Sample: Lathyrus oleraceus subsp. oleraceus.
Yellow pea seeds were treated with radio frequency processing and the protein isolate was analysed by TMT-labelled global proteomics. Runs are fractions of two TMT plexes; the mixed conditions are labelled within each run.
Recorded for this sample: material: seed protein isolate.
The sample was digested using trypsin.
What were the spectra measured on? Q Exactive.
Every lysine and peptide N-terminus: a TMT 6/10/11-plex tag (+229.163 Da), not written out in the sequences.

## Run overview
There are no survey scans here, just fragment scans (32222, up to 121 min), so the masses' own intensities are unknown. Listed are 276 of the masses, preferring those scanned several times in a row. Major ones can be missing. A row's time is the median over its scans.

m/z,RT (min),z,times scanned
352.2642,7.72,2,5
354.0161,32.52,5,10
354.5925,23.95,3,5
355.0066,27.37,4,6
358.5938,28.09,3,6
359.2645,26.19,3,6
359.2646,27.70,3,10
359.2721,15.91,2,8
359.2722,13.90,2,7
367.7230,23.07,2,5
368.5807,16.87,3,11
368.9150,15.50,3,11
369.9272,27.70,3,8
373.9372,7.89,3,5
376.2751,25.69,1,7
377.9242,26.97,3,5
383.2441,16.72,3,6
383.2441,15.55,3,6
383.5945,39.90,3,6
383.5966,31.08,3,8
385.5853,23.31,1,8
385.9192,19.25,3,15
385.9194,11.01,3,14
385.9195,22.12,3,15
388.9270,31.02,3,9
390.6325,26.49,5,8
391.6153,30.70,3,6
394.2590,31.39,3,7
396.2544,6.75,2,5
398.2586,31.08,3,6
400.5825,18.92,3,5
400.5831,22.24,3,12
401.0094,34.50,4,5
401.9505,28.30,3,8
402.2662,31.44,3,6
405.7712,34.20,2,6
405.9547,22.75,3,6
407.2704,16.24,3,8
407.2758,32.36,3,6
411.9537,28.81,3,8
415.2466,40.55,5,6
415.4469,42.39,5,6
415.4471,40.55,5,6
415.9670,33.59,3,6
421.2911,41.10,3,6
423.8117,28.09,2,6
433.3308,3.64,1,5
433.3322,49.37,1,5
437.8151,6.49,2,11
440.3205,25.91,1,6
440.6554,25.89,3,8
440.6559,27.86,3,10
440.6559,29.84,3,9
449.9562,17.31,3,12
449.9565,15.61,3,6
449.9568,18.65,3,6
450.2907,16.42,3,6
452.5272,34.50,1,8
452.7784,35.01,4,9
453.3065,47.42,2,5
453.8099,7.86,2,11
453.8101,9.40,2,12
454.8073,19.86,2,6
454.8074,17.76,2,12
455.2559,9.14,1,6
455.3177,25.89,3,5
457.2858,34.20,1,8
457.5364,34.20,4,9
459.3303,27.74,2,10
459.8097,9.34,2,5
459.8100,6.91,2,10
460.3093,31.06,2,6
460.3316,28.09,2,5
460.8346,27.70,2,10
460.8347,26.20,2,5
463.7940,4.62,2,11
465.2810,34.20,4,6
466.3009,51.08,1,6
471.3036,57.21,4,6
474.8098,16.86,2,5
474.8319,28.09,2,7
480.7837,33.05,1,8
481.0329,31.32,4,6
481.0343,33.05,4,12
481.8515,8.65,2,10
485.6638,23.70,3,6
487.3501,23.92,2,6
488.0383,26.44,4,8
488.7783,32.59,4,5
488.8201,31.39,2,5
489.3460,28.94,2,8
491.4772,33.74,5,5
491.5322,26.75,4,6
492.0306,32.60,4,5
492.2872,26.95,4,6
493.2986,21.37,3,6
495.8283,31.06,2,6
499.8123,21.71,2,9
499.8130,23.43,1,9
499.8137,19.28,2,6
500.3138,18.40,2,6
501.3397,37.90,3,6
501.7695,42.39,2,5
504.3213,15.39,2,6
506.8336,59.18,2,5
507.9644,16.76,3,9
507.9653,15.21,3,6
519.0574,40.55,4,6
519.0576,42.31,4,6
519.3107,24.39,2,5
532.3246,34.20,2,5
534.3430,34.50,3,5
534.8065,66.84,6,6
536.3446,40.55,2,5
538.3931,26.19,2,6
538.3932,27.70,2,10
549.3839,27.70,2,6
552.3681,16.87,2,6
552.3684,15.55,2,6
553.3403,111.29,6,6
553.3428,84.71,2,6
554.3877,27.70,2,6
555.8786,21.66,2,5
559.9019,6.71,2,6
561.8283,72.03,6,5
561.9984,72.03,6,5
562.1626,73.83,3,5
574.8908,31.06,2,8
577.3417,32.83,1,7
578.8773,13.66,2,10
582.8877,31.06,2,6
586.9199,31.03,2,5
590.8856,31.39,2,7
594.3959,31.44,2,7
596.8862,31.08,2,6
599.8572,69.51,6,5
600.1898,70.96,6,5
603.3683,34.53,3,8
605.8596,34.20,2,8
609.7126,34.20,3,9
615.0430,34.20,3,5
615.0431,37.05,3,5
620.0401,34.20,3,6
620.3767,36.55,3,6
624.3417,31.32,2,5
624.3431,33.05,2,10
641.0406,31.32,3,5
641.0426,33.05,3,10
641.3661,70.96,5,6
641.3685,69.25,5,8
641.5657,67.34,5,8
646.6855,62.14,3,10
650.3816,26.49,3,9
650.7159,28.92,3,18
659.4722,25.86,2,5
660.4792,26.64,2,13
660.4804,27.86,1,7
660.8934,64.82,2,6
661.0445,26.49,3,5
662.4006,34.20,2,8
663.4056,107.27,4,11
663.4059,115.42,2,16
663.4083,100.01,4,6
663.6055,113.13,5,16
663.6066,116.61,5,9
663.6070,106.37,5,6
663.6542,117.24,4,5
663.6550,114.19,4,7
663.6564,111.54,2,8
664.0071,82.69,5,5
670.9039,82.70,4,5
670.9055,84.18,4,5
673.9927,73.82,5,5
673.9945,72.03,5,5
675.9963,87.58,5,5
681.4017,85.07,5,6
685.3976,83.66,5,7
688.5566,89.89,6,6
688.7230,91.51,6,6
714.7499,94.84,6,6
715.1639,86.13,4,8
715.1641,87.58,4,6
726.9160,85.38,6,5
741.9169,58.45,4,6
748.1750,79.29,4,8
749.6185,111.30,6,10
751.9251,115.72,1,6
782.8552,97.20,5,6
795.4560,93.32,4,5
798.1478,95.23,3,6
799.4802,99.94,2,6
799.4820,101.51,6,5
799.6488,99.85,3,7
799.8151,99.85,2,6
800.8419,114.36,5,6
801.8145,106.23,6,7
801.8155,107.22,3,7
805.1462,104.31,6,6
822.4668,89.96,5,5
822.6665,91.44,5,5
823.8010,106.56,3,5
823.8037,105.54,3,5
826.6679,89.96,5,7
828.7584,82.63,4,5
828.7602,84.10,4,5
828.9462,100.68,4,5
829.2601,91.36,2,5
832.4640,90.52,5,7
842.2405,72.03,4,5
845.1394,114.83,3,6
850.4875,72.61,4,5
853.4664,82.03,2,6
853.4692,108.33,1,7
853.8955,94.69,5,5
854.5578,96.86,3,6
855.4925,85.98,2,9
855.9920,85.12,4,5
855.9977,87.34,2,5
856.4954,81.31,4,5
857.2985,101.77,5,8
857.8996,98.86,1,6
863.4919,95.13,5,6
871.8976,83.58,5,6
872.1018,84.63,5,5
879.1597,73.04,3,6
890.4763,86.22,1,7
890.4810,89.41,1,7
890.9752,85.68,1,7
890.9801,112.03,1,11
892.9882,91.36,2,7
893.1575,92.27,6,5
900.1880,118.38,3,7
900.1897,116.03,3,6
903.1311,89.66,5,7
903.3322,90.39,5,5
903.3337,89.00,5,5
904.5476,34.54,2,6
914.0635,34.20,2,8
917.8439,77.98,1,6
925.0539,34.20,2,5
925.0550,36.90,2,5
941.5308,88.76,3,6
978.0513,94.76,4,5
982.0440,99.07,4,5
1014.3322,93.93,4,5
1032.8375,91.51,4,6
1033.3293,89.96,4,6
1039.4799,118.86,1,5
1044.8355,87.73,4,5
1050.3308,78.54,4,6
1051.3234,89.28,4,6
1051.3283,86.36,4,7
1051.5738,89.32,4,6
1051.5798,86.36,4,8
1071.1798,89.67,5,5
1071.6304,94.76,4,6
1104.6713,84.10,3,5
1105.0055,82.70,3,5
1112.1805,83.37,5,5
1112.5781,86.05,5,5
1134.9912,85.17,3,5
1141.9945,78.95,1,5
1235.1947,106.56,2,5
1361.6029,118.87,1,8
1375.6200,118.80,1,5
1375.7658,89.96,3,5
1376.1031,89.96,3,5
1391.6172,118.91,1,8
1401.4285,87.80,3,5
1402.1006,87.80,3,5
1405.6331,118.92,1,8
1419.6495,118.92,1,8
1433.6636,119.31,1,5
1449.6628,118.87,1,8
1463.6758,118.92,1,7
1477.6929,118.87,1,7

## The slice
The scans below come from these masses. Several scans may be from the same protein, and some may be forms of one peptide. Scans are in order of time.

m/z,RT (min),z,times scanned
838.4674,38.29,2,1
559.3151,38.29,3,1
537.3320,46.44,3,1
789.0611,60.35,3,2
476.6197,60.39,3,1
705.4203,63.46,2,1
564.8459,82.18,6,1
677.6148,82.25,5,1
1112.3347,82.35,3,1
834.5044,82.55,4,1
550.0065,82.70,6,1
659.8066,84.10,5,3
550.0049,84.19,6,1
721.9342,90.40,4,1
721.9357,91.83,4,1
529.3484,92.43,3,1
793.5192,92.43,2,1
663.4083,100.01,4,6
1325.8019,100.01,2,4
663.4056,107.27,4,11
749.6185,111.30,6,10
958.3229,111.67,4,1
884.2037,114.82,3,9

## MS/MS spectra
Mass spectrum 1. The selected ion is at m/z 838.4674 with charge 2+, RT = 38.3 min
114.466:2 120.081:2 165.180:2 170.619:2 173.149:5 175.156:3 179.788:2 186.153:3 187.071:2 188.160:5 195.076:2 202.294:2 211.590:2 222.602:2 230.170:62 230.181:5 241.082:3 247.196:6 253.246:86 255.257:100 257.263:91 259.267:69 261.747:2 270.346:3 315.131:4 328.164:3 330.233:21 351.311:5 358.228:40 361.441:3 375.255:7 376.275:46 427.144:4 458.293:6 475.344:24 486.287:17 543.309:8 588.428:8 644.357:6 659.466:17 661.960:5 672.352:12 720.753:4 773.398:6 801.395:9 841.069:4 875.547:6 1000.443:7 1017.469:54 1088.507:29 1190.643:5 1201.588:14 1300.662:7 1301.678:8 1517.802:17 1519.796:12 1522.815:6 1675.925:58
Top candidate: QQGEETDAIVK (prob. 99%)
Source protein: Convicilin (cvc, Q9M3X6)
Peak assignments: 230.170 = intact tag, 1675.925 = prec+, 1017.469 = b7+, 376.275 = y1+, 358.228 = b1+, 1088.507 = b8+, 475.344 = y2+, 330.233 = a1+, 659.466 = y4+, 486.287 = b2+, 1201.588 = b9+, 672.352 = b4+, 801.395 = b5+, 1301.678 = y10-NH3+, 588.428 = y3+, 543.309 = b3+, 1300.662 = b10+, 1000.443 = b7-NH3+, 458.293 = a2+, 644.357 = a4+, 875.547 = y6+, 773.398 = a5+, 1190.643 = y9+, 315.131 = QGE internal

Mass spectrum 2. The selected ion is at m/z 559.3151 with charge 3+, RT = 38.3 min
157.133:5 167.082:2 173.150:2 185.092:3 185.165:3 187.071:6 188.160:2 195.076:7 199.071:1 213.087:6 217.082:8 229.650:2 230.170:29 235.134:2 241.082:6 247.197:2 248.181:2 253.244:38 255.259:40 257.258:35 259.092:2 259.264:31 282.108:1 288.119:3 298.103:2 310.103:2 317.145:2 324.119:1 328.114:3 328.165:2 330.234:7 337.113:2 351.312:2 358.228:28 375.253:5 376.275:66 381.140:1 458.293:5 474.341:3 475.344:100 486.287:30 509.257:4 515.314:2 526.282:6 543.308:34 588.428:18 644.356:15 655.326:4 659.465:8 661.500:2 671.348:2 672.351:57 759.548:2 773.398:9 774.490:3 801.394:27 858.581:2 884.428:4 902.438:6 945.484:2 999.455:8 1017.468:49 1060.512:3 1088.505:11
The same neutral mass as scan 1, at another charge and at about the same time. Shared peaks include scan 1's b4+, b5+, b7+, b8+, y1+, y2+, y3+ and y4+.
Top candidate: QQGEETDAIVK (prob. 99%)
Source protein: Convicilin (cvc, Q9M3X6)
Peak assignments: 475.344 = y2+, 376.275 = y1+, 672.351 = b4+, 1017.468 = b7+, 543.308 = b3+, 486.287 = b2+, 230.170 = intact tag, 358.228 = b1+, 801.394 = b5+, 588.428 = y3+, 644.356 = a4+, 1088.505 = b8+, 773.398 = a5+, 659.465 = y4+, 217.082 = TD internal, 999.455 = b7-H2O+, 330.234 = y4++, 187.071 = GE internal, 902.438 = b6+, 526.282 = b3-NH3+, 241.082 = EE-H2O internal, 458.293 = a2+, 884.428 = b6-H2O+, 655.326 = b4-NH3+, 774.490 = y5+, 288.119 = TDA internal, 1060.512 = a8+, 515.314 = a3+, 259.092 = EE internal, 199.071 = TD-H2O internal

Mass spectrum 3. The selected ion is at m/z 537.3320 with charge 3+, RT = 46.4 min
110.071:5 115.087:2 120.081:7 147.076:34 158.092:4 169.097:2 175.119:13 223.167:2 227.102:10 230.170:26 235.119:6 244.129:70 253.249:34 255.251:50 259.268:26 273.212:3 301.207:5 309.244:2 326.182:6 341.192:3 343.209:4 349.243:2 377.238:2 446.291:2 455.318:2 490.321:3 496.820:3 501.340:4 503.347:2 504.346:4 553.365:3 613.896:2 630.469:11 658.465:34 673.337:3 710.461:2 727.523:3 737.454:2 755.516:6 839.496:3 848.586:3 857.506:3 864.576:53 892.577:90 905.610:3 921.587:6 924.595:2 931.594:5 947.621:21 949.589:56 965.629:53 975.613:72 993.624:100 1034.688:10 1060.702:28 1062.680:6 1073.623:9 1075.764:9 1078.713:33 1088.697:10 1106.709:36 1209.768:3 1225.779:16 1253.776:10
Top candidate: AKPHTIFLPQ (prob. 99%)
Source protein: Convicilin (cvc, Q9M3X6) (or a close relative)
Peak assignments: 993.624 = b5+, 892.577 = b4+, 975.613 = b5-H2O+, 244.129 = y2+, 965.629 = a5+, 864.576 = a4+, 1106.709 = b6+, 658.465 = b2+, 147.076 = y1+, 1078.713 = a6+, 230.170 = intact tag, 1225.779 = a7+, 630.469 = a2+, 1088.697 = b6-H2O+, 227.102 = y2-NH3+, 1253.776 = b7+, 120.081 = immonium F, 235.119 = PH internal, 755.516 = b3+, 110.071 = immonium H, 301.207 = b1+, 273.212 = a1+, 727.523 = a3+, 455.318 = KP internal

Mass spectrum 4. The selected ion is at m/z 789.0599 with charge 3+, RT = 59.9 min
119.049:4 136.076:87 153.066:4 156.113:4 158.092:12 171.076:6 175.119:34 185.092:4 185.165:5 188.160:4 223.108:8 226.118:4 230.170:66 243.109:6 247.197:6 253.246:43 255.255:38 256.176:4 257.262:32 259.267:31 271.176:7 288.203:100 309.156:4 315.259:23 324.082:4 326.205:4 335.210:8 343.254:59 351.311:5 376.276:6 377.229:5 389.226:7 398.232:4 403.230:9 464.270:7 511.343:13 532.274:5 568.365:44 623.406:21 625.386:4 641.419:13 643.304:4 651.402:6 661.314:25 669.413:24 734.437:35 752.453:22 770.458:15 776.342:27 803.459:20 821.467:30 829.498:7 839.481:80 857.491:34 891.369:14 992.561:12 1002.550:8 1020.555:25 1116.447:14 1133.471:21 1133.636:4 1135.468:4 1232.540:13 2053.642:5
Top candidate: IPAGTTSYLVNQDDEEDLR (prob. 50%) or LPAGTTSYLVNQDDEEDLR (prob. 50%)
Source protein: Convicilin (cvc, Q9M3X6) (or a close relative)
Peak assignments (first sequence): 288.203 = y2+, 136.076 = immonium Y, 839.481 = b7-H2O+, 230.170 = intact tag, 343.254 = b1+, 568.365 = b4+, 857.491 = b7+, 175.119 = y1+, 776.342 = y6+, 661.314 = y5+, 1020.555 = b8+, 669.413 = b5+, 315.259 = a1+, 752.453 = b6-H2O+, 1133.471 = y9+, 770.458 = b6+, 891.369 = y7+, 1116.447 = y9-NH3+, 511.343 = b3+, 1232.540 = y10+, 641.419 = a5+, 992.561 = a8+, 158.092 = y1-NH3+, 403.230 = y3+, 1002.550 = b8-H2O+, 271.176 = y2-NH3+, 829.498 = a7+, 651.402 = b5-H2O+, 243.109 = NQ internal, 532.274 = y4+, 1133.636 = b9+, 226.118 = PAG internal, 643.304 = y5-H2O+

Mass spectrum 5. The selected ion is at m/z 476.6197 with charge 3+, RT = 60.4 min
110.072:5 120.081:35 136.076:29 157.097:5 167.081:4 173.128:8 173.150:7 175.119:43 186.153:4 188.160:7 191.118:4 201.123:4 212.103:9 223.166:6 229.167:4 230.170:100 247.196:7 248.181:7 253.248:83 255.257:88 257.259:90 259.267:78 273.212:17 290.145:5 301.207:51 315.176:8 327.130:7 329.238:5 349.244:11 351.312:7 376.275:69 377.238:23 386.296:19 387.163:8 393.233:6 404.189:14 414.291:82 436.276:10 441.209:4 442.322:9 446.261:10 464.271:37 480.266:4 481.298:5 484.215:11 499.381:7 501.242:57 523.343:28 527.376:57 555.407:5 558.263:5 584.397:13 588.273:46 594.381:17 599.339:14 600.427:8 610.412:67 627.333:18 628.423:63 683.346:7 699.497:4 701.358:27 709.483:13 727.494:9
Top candidate: AILTVLSPNDR (prob. 99%)
Source protein: Convicilin (cvc, Q9M3X6) (or a close relative)
Peak assignments: 230.170 = intact tag, 414.291 = b2+, 610.412 = b4-H2O+, 628.423 = b4+, 501.242 = y4+, 527.376 = b3+, 301.207 = b1+, 588.273 = y5+, 175.119 = y1+, 701.358 = y6+, 386.296 = a2+, 273.212 = a1+, 404.189 = y3+, 709.483 = b5-H2O+, 484.215 = y4-NH3+, 727.494 = b5+, 387.163 = y3-NH3+, 600.427 = a4+, 327.130 = PND internal, 683.346 = y6-H2O+, 499.381 = a3+, 290.145 = y2+, 699.497 = a5+

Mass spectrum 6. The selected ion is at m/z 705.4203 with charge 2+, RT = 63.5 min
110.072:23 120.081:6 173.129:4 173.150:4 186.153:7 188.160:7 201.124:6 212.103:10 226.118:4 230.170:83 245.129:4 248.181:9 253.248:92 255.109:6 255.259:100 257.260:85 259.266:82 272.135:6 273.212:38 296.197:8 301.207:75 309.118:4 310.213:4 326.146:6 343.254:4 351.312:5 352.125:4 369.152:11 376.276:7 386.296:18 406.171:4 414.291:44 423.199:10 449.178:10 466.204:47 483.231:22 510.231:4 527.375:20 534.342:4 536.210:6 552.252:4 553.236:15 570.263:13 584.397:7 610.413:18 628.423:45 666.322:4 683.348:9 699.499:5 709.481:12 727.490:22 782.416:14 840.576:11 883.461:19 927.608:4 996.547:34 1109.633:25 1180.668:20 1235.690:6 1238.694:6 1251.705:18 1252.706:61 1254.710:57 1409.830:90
Compared with scan 5, this peptide measures about 18.01 Da lighter. Shared peaks include that scan's b1+, b2+, b3+, b4+ and b5+. Moved by the same mass: scan 5's y2+ to 272.135, y4+ to 483.231, y5+ to 570.263, y6+ to 683.348.
Top candidate: AILTVLSPND(-18.01)R (prob. 85%)
Source protein: Convicilin (cvc, Q9M3X6) (or a close relative)
Peak assignments: 1409.830 = prec+, 230.170 = intact tag, 301.207 = b1+, 466.204 = y4-NH3+, 628.423 = b4+, 414.291 = b2+, 273.212 = a1+, 996.547 = y9+, 1109.633 = y10+, 483.231 = y4+, 727.490 = b5+, 527.375 = b3+, 883.461 = y8+, 610.413 = b4-H2O+, 386.296 = a2+, 553.236 = y5-NH3+, 782.416 = y7+, 570.263 = y5+, 709.481 = b5-H2O+, 840.576 = b6+, 369.152 = y3-NH3+, 683.348 = y6+, 272.135 = y2+, 255.109 = y2-NH3+, 699.499 = a5+, 666.322 = y6-NH3+, 309.118 = PND(-18.01) internal, 552.252 = y5-H2O+, 927.608 = b7+

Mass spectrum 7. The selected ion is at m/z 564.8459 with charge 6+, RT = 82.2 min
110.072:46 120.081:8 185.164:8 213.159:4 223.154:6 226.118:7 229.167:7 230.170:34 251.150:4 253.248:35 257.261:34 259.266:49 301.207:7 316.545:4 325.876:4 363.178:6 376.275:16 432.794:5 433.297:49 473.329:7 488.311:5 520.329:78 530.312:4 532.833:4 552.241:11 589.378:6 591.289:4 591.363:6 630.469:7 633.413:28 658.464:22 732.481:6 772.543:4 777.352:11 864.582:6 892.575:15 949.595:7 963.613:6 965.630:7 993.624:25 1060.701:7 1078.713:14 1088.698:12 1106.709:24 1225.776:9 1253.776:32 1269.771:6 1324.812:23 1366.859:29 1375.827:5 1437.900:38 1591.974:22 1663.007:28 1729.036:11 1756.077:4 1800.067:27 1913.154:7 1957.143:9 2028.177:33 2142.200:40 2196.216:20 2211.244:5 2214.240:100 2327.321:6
Relative to scan 3, this peptide measures about 1774.06 Da heavier. The peaks in common include that scan's b1+, b2+, b4+, b5+, b6+ and b7+.
Top candidate: AKPHTIFLPQHIDADLILVVLSGKA (prob. 99%)
Source protein: Convicilin (cvc, Q9M3X6)
Peak assignments: 110.072 = immonium H, 230.170 = intact tag, 2028.177 = b14+, 1253.776 = b7+, 1366.859 = b8+, 993.624 = b5+, 1106.709 = b6+, 658.464 = b2+, 1591.974 = b10+, 892.575 = b4+, 1078.713 = a6+, 1088.698 = b6-H2O+, 1729.036 = b11+, 1957.143 = b13+, 1225.776 = a7+, 120.081 = immonium F, 630.469 = a2+, 301.207 = b1+, 965.630 = a5+, 591.363 = y4+, 363.178 = PQH internal, 864.582 = a4+, 488.311 = b5-H2O++, 591.289 = PQHID internal

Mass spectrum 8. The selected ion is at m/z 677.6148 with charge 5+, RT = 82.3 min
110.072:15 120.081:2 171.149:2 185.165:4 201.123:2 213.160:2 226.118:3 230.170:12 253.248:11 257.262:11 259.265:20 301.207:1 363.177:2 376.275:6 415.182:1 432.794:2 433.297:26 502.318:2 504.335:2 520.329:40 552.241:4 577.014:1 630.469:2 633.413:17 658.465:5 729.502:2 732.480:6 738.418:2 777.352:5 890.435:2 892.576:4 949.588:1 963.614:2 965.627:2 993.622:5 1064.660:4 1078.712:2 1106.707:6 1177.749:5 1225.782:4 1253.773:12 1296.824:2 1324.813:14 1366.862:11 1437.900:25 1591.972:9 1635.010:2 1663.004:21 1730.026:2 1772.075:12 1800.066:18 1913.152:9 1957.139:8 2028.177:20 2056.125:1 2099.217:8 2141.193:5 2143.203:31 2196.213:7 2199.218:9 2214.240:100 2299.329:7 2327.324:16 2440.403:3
Same neutral mass as scan 7, in a different charge state and at about the same time. Recurring here: that scan's b4+, b5+, b6+, b7+, b8+, b10+, b13+ and b14+.
Top candidate: AKPHTIFLPQHIDADLILVVLSGKA (prob. 99%)
Source protein: Convicilin (cvc, Q9M3X6)
Peak assignments: 2143.203 = b15+, 2028.177 = b14+, 110.072 = immonium H, 230.170 = intact tag, 1253.773 = b7+, 1366.862 = b8+, 1591.972 = b10+, 1957.139 = b13+, 1106.707 = b6+, 993.622 = b5+, 658.465 = b2+, 892.576 = b4+, 1225.782 = a7+, 1078.712 = a6+, 630.469 = a2+, 504.335 = y3+, 965.627 = a5+, 120.081 = immonium F, 363.177 = PQH internal, 502.318 = SGK internal, 577.014 = b11+++, 301.207 = b1+, 415.182 = IDAD internal

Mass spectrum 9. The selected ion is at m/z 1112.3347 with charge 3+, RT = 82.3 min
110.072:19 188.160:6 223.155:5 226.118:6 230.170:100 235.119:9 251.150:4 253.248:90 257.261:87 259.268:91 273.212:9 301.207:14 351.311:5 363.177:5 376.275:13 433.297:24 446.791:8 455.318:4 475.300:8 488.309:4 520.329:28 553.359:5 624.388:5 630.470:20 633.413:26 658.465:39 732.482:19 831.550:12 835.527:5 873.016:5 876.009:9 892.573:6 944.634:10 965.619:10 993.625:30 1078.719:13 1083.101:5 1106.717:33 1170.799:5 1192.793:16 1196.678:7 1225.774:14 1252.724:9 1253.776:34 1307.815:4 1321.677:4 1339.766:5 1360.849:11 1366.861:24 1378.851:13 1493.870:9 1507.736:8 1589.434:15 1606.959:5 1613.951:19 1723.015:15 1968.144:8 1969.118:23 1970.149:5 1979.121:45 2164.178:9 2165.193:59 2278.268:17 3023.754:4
Relative to scan 7, the neutral mass is about 49.05 Da lighter. Shared peaks include scan 7's b1+, b2+, b4+, b5+, b6+, b7+ and b8+.
Top candidate: AKPHTIFLPQHIDADLILVVLSGK, carrying a sodium ion in place of a proton (+21.982 Da) at an undetermined site (prob. 90%)
Source protein: Convicilin (cvc, Q9M3X6)
Peak assignments: 230.170 = intact tag, 2165.193 = b15+, 658.465 = b2+, 1253.776 = b7+, 1106.717 = b6+, 993.625 = b5+, 520.329 = y3+, 633.413 = y4+, 1366.861 = b8+, 433.297 = y2+, 1969.118 = y16+, 630.470 = a2+, 110.072 = immonium H, 732.482 = y5+, 2278.268 = b16+, 1225.774 = a7+, 301.207 = b1+, 376.275 = y1+, 1378.851 = y11+, 1078.719 = a6+, 831.550 = y6+, 944.634 = y7+, 1493.870 = y12+, 1252.724 = b18++, 273.212 = a1+, 235.119 = PH internal, 446.791 = b4++, 226.118 = PQ internal, 892.573 = b4+, 1606.959 = y13+, 1083.101 = b15++, 363.177 = PQH internal, 1170.799 = y9+, 223.155 = HI-CO internal, 1307.815 = y10+, 488.309 = b5-H2O++, 455.318 = KP internal, 251.150 = HI internal

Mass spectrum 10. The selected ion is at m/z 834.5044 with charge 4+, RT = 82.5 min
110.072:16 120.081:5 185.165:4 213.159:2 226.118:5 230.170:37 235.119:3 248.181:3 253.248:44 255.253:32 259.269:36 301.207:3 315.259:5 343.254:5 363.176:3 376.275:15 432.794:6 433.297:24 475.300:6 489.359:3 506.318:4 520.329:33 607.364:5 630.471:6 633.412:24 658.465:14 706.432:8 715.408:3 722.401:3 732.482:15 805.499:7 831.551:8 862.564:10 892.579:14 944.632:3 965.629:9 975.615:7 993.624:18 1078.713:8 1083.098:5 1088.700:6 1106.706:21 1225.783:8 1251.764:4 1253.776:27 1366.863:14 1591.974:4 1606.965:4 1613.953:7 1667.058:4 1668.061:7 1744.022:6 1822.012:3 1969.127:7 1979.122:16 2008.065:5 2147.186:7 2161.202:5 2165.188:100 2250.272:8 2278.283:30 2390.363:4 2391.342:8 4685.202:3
The same neutral mass as scan 9, at another charge and at about the same time. The peaks in common include scan 9's y2+, y3+, y4+, y5+, y6+, y7+, y13+ and y16+.
Top candidate: AKPHTIFLPQHIDADLILVVLSGK, carrying a sodium ion in place of a proton (+21.982 Da) at an undetermined site (prob. 90%)
Source protein: Convicilin (cvc, Q9M3X6)
Peak assignments: 2165.188 = b15+, 230.170 = intact tag, 520.329 = y3+, 2278.283 = b16+, 1253.776 = b7+, 633.412 = y4+, 433.297 = y2+, 1106.706 = b6+, 993.624 = b5+, 110.072 = immonium H, 732.482 = y5+, 376.275 = y1+, 892.579 = b4+, 658.465 = b2+, 1366.863 = b8+, 965.629 = a5+, 1078.713 = a6+, 2391.342 = b17+, 2250.272 = a16+, 831.551 = y6+, 1225.783 = a7+, 2147.186 = b15-H2O+, 975.615 = b5-H2O+, 1969.127 = y16+, 630.471 = a2+, 1088.700 = b6-H2O+, 1744.022 = y14+, 226.118 = PQ internal, 120.081 = immonium F, 1083.098 = b15++, 1591.974 = b10+, 185.165 = LV-CO internal, 1606.965 = y13+, 363.176 = PQH internal, 301.207 = b1+, 722.401 = b15+++, 944.632 = y7+, 235.119 = PH internal, 213.159 = LV internal

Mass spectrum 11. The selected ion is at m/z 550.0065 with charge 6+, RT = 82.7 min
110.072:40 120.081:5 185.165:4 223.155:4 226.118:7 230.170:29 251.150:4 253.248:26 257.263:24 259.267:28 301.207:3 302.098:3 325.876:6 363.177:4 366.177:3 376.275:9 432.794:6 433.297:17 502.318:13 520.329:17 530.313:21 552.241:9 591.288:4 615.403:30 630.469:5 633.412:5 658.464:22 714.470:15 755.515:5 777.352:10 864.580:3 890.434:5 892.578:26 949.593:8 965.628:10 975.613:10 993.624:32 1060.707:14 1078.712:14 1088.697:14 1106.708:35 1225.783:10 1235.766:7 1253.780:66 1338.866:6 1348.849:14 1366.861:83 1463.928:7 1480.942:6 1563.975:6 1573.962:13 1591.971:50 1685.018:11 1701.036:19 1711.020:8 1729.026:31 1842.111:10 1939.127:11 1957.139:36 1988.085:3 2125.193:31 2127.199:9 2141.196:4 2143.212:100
Top candidate: none found

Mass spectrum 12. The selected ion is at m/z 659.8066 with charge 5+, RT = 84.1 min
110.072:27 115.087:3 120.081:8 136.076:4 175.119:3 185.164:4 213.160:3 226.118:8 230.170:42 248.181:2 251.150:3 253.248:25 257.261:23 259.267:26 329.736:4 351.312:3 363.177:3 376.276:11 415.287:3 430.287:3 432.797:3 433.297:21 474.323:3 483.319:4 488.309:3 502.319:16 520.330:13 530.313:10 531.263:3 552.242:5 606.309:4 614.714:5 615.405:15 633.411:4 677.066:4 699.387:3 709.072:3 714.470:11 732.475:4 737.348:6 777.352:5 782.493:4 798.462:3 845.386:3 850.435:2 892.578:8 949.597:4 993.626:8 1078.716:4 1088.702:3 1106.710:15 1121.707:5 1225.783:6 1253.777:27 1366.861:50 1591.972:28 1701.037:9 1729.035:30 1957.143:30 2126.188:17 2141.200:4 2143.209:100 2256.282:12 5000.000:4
Top candidate: none found

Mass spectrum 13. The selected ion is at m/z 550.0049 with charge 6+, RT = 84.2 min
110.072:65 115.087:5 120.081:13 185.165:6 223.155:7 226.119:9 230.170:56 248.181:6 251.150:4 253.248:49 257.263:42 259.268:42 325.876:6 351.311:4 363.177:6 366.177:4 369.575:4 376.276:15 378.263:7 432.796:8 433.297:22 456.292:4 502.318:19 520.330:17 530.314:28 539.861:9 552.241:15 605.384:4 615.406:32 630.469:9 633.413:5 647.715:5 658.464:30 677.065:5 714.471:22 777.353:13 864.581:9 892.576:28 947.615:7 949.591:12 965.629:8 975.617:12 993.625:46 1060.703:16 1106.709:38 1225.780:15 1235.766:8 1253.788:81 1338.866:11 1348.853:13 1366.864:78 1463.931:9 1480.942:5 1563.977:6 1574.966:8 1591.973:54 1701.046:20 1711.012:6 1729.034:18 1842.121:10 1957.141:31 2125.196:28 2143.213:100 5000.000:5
Top candidate: no peptide assigned

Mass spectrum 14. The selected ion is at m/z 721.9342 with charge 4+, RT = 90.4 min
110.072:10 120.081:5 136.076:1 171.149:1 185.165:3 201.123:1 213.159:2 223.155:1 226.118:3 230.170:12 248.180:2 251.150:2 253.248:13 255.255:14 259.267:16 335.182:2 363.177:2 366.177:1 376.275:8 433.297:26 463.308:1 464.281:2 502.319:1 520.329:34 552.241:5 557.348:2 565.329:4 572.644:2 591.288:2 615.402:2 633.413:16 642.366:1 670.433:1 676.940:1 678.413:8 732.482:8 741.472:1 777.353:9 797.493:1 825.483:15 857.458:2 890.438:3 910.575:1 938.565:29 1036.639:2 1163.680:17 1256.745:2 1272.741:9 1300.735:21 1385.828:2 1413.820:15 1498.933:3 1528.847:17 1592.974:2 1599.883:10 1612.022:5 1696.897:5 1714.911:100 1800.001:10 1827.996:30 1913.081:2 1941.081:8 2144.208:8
Compared with scan 9, the neutral mass is about 450.27 Da lighter. Recurring here: scan 9's y1+, y2+, y3+, y4+ and y5+. Shifted by that mass: scan 9's b15+ to 1714.911 (b13+ here), b16+ to 1827.996 (b14+ here).
Top candidate: PHTIFLPQHIDADLILVVLSGK (prob. 99%)
Source protein: Convicilin (cvc, Q9M3X6)
Peak assignments: 1714.911 = b13+, 520.329 = y3+, 1827.996 = b14+, 938.565 = b6+, 433.297 = y2+, 1300.735 = b9+, 1163.680 = b8+, 1528.847 = b11+, 633.413 = y4+, 825.483 = b5+, 1413.820 = b10+, 230.170 = intact tag, 1800.001 = a14+, 110.072 = immonium H, 1599.883 = b12+, 1272.741 = a9+, 1941.081 = b15+, 678.413 = b4+, 376.275 = y1+, 732.482 = y5+, 1696.897 = b13-H2O+, 120.081 = immonium F, 565.329 = b3+, 226.118 = PQ internal, 185.165 = LV-CO internal, 1913.081 = a15+, 591.288 = PQHID internal, 615.402 = y4-H2O+, 213.159 = LV internal, 1385.828 = a10+, 363.177 = PQH internal, 464.281 = b2+, 251.150 = HI internal, 201.123 = LS internal, 223.155 = HI-CO internal, 910.575 = a6+, 366.177 = HID internal, 502.319 = y3-H2O+

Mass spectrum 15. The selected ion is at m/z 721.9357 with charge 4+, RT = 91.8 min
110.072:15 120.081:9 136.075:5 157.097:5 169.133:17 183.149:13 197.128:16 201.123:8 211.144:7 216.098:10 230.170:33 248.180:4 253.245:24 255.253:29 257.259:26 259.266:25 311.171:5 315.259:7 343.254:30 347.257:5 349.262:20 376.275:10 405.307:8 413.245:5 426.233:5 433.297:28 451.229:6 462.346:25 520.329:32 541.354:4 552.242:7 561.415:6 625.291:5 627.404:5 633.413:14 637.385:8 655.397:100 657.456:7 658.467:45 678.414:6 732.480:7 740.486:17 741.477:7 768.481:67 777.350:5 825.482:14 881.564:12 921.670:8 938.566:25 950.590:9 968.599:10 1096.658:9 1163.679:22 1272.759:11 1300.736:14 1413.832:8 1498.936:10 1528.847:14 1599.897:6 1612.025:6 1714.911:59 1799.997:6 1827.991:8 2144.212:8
Same precursor as scan 14. The peaks in common include scan 14's b12+, b13+, b14+, y1+, y2+, y3+, y4+ and y5+.
Top candidate: PHTIFLPQHIDADLILVVLSGK (prob. 99%)
Source protein: Convicilin (cvc, Q9M3X6)
Peak assignments: 1714.911 = b13+, 230.170 = intact tag, 520.329 = y3+, 433.297 = y2+, 938.566 = b6+, 1163.679 = b8+, 110.072 = immonium H, 1300.736 = b9+, 633.413 = y4+, 825.482 = b5+, 1528.847 = b11+, 376.275 = y1+, 120.081 = immonium F, 1413.832 = b10+, 1827.991 = b14+, 732.480 = y5+, 1599.897 = b12+, 678.414 = b4+, 1799.997 = a14+, 413.245 = b5++

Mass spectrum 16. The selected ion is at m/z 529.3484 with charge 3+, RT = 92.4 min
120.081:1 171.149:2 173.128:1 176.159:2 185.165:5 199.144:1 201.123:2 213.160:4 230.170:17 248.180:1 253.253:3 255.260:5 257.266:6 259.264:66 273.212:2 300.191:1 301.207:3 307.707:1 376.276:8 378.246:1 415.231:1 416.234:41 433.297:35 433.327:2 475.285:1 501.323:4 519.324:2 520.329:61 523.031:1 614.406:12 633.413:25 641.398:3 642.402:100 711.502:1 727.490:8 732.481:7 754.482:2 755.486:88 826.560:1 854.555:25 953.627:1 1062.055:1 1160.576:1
Against scan 14, the neutral mass is about 1298.68 Da lighter. The peaks in common include scan 14's y1+, y2+, y3+, y4+ and y5+. Moved by the same mass: scan 14's b12+ to 301.207 (b1+ here), b13+ to 416.234 (b2+ here), b15+ to 642.402 (b4+ here).
Top candidate: ADLILVVLSGK (prob. 99%)
Source protein: Convicilin (cvc, Q9M3X6)
Peak assignments: 642.402 = b4+, 755.486 = b5+, 520.329 = y3+, 416.234 = b2+, 433.297 = y2+, 854.555 = b6+, 633.413 = y4+, 230.170 = intact tag, 614.406 = a4+, 376.276 = y1+, 727.490 = a5+, 732.481 = y5+, 185.165 = LV-CO internal, 501.323 = a3+, 213.160 = LV internal, 301.207 = b1+, 201.123 = LS internal, 273.212 = a1+, 171.149 = VV-CO internal, 953.627 = b7+, 826.560 = a6+, 199.144 = VV internal, 173.128 = LS-CO internal, 300.191 = VLS internal

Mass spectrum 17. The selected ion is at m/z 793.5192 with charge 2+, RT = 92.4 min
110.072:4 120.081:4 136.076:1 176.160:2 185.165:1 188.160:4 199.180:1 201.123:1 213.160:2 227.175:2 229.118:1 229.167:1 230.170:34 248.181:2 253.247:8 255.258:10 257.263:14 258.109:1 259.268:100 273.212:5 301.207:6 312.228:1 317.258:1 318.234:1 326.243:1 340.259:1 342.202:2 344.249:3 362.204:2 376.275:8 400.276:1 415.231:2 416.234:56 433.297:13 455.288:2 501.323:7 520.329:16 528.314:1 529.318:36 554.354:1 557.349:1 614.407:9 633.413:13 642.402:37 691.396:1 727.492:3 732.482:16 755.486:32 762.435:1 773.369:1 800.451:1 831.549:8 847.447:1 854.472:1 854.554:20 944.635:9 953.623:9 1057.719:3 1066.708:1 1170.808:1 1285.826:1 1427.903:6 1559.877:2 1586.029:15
The same neutral mass as scan 16, in a different charge state and at about the same time. The peaks in common include that scan's b5+, b6+, b7+, y1+, y2+, y3+, y4+ and y5+.
Top candidate: ADLILVVLSGK (prob. 99%)
Source protein: Convicilin (cvc, Q9M3X6)
Peak assignments: 416.234 = b2+, 642.402 = b4+, 529.318 = b3+, 230.170 = intact tag, 755.486 = b5+, 854.554 = b6+, 732.482 = y5+, 520.329 = y3+, 1586.029 = prec+, 633.413 = y4+, 433.297 = y2+, 944.635 = y7+, 953.623 = b7+, 614.407 = a4+, 376.275 = y1+, 831.549 = y6+, 501.323 = a3+, 301.207 = b1+, 273.212 = a1+, 1057.719 = y8+, 727.492 = a5+, 213.160 = LV internal, 342.202 = DLI internal, 227.175 = LI internal, 455.288 = DLIL internal, 201.123 = LS internal, 1285.826 = y10+, 326.243 = ILV internal, 229.118 = DL internal, 199.180 = LI-CO internal, 340.259 = LIL internal, 312.228 = LVV internal, 1066.708 = b8+, 185.165 = LV-CO internal, 1170.808 = y9+

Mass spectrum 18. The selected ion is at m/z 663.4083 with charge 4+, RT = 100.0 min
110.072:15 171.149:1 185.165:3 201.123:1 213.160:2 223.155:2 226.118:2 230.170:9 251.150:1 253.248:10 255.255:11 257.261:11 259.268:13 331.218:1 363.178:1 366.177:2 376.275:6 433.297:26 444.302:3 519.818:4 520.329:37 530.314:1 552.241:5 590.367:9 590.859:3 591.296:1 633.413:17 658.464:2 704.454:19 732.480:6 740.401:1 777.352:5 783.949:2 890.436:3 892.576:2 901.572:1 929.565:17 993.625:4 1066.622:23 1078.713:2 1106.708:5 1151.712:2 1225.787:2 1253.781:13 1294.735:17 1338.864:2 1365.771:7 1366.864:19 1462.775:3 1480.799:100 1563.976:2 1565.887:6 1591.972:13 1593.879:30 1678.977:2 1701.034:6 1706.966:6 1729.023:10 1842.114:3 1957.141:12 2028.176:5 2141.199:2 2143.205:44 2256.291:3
Against scan 14, this peptide measures about 234.10 Da lighter. Shared peaks include scan 14's y1+, y2+, y3+, y4+ and y5+. Moved by the same mass: scan 14's b3+ to 331.218 (b1+ here), b4+ to 444.302 (b2+ here), b6+ to 704.454 (b4+ here), b8+ to 929.565 (b6+ here), b9+ to 1066.622 (b7+ here).
Top candidate: TIFLPQHIDADLILVVLSGK (prob. 99%)
Source protein: Convicilin (cvc, Q9M3X6)
Peak assignments: 1480.799 = b11+, 520.329 = y3+, 1593.879 = b12+, 433.297 = y2+, 1066.622 = b7+, 704.454 = b4+, 1294.735 = b9+, 929.565 = b6+, 633.413 = y4+, 110.072 = immonium H, 230.170 = intact tag, 1365.771 = b10+, 1706.966 = b13+, 1565.887 = a12+, 732.480 = y5+, 376.275 = y1+, 1462.775 = b11-H2O+, 444.302 = b2+, 185.165 = LV-CO internal, 226.118 = PQ internal, 1678.977 = a13+, 1338.864 = y11-H2O+, 213.160 = LV internal, 223.155 = HI-CO internal, 366.177 = HID internal, 331.218 = b1+, 363.178 = PQH internal, 901.572 = a6+, 251.150 = HI internal, 201.123 = LS internal

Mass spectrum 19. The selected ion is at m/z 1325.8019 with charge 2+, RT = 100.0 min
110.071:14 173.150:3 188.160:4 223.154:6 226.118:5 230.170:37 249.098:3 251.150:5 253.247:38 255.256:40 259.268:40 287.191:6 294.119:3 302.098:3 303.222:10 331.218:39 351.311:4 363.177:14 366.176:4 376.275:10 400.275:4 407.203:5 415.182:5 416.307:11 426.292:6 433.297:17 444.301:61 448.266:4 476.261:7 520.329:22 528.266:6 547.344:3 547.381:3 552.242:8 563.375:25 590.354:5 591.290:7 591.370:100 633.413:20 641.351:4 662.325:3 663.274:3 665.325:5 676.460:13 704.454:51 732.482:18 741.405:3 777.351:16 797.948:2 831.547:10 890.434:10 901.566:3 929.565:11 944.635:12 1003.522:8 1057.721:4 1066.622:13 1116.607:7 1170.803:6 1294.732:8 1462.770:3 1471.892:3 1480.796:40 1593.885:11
The same neutral mass as scan 18, at another charge and at about the same time. The peaks in common include that scan's b9+, b11+, b12+, y1+, y2+, y3+, y4+ and y5+.
Top candidate: TIFLPQHIDADLILVVLSGK (prob. 99%)
Source protein: Convicilin (cvc, Q9M3X6)
Peak assignments: 591.370 = b3+, 444.301 = b2+, 704.454 = b4+, 1480.796 = b11+, 331.218 = b1+, 230.170 = intact tag, 563.375 = a3+, 520.329 = y3+, 633.413 = y4+, 732.482 = y5+, 433.297 = y2+, 110.071 = immonium H, 363.177 = PQH internal, 1066.622 = b7+, 676.460 = a4+, 944.635 = y7+, 929.565 = b6+, 416.307 = a2+, 1593.885 = b12+, 831.547 = y6+, 303.222 = a1+, 376.275 = y1+, 1294.732 = b9+, 591.290 = PQHID internal, 476.261 = LPQH internal, 223.154 = HI-CO internal, 1170.803 = y9+, 426.292 = b2-H2O+, 226.118 = PQ internal, 415.182 = IDAD internal, 251.150 = HI internal, 366.176 = HID internal, 1057.721 = y8+, 662.325 = PQHIDA internal, 302.098 = DAD internal, 901.566 = a6+, 1471.892 = y12+

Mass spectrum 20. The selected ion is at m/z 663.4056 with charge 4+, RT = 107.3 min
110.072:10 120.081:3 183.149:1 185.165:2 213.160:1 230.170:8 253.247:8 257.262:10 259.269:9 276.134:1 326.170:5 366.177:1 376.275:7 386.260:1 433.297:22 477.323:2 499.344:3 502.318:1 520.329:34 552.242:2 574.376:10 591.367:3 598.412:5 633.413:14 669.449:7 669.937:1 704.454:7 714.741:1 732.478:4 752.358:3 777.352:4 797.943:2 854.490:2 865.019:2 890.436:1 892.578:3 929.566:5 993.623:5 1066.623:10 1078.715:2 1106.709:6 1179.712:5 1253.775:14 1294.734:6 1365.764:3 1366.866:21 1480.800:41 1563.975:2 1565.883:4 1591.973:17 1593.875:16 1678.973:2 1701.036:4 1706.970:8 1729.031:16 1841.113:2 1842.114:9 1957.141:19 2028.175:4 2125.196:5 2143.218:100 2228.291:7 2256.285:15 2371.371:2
Same neutral mass as scan 19, in a different charge state, but 7 min later. The peaks in common include that scan's b9+, b11+, b12+, y1+, y2+, y3+, y4+ and y5+.
Top candidate: TIFLPQHIDADLILVVLSGK (prob. 99%)
Source protein: Convicilin (cvc, Q9M3X6)
Peak assignments: 1480.800 = b11+, 520.329 = y3+, 433.297 = y2+, 1593.875 = b12+, 633.413 = y4+, 1066.623 = b7+, 110.072 = immonium H, 230.170 = intact tag, 1706.970 = b13+, 376.275 = y1+, 704.454 = b4+, 1294.734 = b9+, 929.566 = b6+, 1179.712 = b8+, 732.478 = y5+, 1565.883 = a12+, 1365.764 = b10+, 591.367 = b3+, 120.081 = immonium F, 1678.973 = a13+, 366.177 = HID internal, 502.318 = y3-H2O+, 669.937 = y11-H2O++

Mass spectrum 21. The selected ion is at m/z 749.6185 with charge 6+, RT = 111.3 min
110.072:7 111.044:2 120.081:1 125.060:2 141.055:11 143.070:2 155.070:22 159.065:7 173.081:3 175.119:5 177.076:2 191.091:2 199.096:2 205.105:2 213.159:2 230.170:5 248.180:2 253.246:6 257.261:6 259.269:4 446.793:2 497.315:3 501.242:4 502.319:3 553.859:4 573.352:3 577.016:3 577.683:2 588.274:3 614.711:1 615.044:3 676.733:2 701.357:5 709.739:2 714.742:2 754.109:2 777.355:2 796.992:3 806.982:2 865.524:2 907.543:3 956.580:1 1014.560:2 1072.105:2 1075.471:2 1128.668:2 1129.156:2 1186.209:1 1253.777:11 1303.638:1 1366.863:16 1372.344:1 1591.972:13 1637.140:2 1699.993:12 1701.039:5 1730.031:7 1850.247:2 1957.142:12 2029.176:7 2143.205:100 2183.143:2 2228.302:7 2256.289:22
Against scan 8, this peptide measures about 1108.63 Da heavier. Recurring here: scan 8's b7+, b8+, b10+, b11+++, b13+ and b15+.
Top candidate: AKPHTIFLPQHIDADLILVVLSGKAILTVLSPNDR (prob. 99%)
Source protein: Convicilin (cvc, Q9M3X6)
Peak assignments: 2143.205 = b15+, 2256.289 = b16+, 1366.863 = b8+, 1591.972 = b10+, 1957.142 = b13+, 1699.993 = y14+, 1253.777 = b7+, 110.072 = immonium H, 2228.302 = a16+, 175.119 = y1+, 701.357 = y6+, 230.170 = intact tag, 553.859 = b6++, 501.242 = y4+, 577.016 = b11+++, 588.274 = y5+, 502.319 = SGK internal, 497.315 = b5++, 573.352 = SGKA internal, 676.733 = b14+++, 1072.105 = b15++, 446.793 = b4++, 1014.560 = y9+, 213.159 = LV internal, 806.982 = y13++, 120.081 = immonium F, 956.580 = y16++, 614.711 = b12+++

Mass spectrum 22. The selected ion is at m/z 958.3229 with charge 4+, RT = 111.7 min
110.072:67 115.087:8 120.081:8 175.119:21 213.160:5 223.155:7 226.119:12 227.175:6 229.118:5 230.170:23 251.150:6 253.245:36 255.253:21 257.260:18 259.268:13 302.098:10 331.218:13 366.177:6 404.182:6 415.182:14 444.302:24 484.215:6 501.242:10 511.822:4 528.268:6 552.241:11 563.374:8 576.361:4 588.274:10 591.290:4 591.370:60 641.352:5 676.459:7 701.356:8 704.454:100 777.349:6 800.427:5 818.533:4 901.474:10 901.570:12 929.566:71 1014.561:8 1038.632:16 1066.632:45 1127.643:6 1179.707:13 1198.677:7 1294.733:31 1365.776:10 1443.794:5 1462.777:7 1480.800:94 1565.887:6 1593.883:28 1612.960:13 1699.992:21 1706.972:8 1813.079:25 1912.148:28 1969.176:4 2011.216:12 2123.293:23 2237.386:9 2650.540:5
Against scan 21, this peptide measures about 662.40 Da lighter. Shared peaks include that scan's y1+, y4+, y5+, y6+, y9+ and y14+. Shifted by that mass: scan 21's b7+ to 591.370 (b3+ here), b8+ to 704.454 (b4+ here), b10+ to 929.566 (b6+ here), b13+ to 1294.733 (b9+ here), b15+ to 1480.800 (b11+ here).
Top candidate: TIFLPQHIDADLILVVLSGKAILTVLSPNDR (prob. 99%)
Source protein: Convicilin (cvc, Q9M3X6)
Peak assignments: 704.454 = b4+, 1480.800 = b11+, 929.566 = b6+, 110.072 = immonium H, 591.370 = b3+, 1066.632 = b7+, 1294.733 = b9+, 1912.148 = y16+, 1593.883 = b12+, 1813.079 = y15+, 444.302 = b2+, 230.170 = intact tag, 1699.992 = y14+, 175.119 = y1+, 1038.632 = a7+, 415.182 = IDAD internal, 1612.960 = y13+, 1179.707 = b8+, 331.218 = b1+, 901.570 = a6+, 2011.216 = y17+, 226.119 = PQ internal, 501.242 = y4+, 1365.776 = b10+, 302.098 = DAD internal, 901.474 = y8+, 588.274 = y5+, 2237.386 = y19+, 1706.972 = b13+, 701.356 = y6+, 1014.561 = y9+, 120.081 = immonium F, 563.374 = a3+, 223.155 = HI-CO internal, 676.459 = a4+, 1198.677 = y11+, 366.177 = HID internal, 1565.887 = a12+, 1127.643 = y10+, 251.150 = HI internal, 484.215 = y4-NH3+, 227.175 = LI internal, 800.427 = y7+, 229.118 = ID internal, 213.160 = LV internal, 591.290 = PQHID internal

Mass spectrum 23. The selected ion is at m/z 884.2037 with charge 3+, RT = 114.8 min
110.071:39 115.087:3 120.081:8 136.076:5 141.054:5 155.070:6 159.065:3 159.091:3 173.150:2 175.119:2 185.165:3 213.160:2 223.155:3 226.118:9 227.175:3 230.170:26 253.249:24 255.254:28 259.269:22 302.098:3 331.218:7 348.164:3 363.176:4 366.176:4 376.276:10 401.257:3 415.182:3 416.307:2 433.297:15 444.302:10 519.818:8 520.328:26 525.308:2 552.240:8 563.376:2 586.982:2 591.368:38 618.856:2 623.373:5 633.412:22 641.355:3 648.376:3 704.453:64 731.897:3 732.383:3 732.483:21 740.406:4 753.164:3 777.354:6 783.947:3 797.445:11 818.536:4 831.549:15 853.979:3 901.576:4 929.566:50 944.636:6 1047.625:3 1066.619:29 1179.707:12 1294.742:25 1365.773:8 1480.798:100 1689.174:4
The same neutral mass as scan 19, in a different charge state, but 15 min later. The peaks in common include scan 19's b11+, y1+, y2+, y3+, y4+, y5+, y6+ and y7+.
Top candidate: TIFLPQHIDADLILVVLSGK (prob. 99%)
Source protein: Convicilin (cvc, Q9M3X6)
Peak assignments: 1480.798 = b11+, 704.453 = b4+, 929.566 = b6+, 110.071 = immonium H, 591.368 = b3+, 1066.619 = b7+, 520.328 = y3+, 230.170 = intact tag, 1294.742 = b9+, 633.412 = y4+, 732.483 = y5+, 831.549 = y6+, 433.297 = y2+, 1179.707 = b8+, 797.445 = b12++, 376.276 = y1+, 444.302 = b2+, 226.118 = PQ internal, 1365.773 = b10+, 120.081 = immonium F, 331.218 = b1+, 944.636 = y7+, 366.176 = HID internal, 901.576 = a6+, 363.176 = PQH internal, 302.098 = DAD internal, 853.979 = b13++, 415.182 = IDAD internal, 732.383 = b11-NH3++, 227.175 = LI internal, 731.897 = b11-H2O++, 185.165 = LV-CO internal, 416.307 = a2+, 213.160 = LV internal, 563.376 = a3+

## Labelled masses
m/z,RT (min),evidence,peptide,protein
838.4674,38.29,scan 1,QQGEETDAIVK,cvc
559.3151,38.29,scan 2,QQGEETDAIVK,cvc
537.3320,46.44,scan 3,AKPHTIFLPQ,cvc (or a close relative)
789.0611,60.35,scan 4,IPAGTTSYLVNQDDEEDLR (I or L uncertain),cvc (or a close relative)
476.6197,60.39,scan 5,AILTVLSPNDR,cvc (or a close relative)
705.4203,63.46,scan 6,AILTVLSPND(-18.01)R,cvc (or a close relative)
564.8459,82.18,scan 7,AKPHTIFLPQHIDADLILVVLSGKA,cvc
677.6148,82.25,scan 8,AKPHTIFLPQHIDADLILVVLSGKA,cvc
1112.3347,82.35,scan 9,"AKPHTIFLPQHIDADLILVVLSGK and a sodium ion in place of a proton (+21.982 Da), position not fixed by the fragments",cvc
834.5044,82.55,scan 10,AKPHTIFLPQHIDADLILVVLSGK + a sodium ion in place of a proton (+21.982 Da) (site open),cvc
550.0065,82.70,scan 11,not assigned,-
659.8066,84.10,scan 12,not assigned,-
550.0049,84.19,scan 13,not assigned,-
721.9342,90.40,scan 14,PHTIFLPQHIDADLILVVLSGK,cvc
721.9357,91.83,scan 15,PHTIFLPQHIDADLILVVLSGK,cvc
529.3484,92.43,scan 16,ADLILVVLSGK,cvc
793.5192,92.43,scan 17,ADLILVVLSGK,cvc
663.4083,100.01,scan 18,TIFLPQHIDADLILVVLSGK,cvc
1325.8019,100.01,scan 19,TIFLPQHIDADLILVVLSGK,cvc
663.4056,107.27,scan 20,TIFLPQHIDADLILVVLSGK,cvc
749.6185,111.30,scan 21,AKPHTIFLPQHIDADLILVVLSGKAILTVLSPNDR,cvc
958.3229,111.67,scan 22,TIFLPQHIDADLILVVLSGKAILTVLSPNDR,cvc
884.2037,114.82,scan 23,TIFLPQHIDADLILVVLSGK,cvc

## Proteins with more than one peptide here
- Scans 1, 2, 3, 4, 5, 6, 7, 8, 9, 10, 14, 15, 16, 17, 18, 19, 20, 21, 22 and 23: 11 peptides of Convicilin (cvc, Q9M3X6). These scans cover residues 247-281, 294-312 and 374-384 of its 613 residues. 3 of the peptides could also come from a close relative.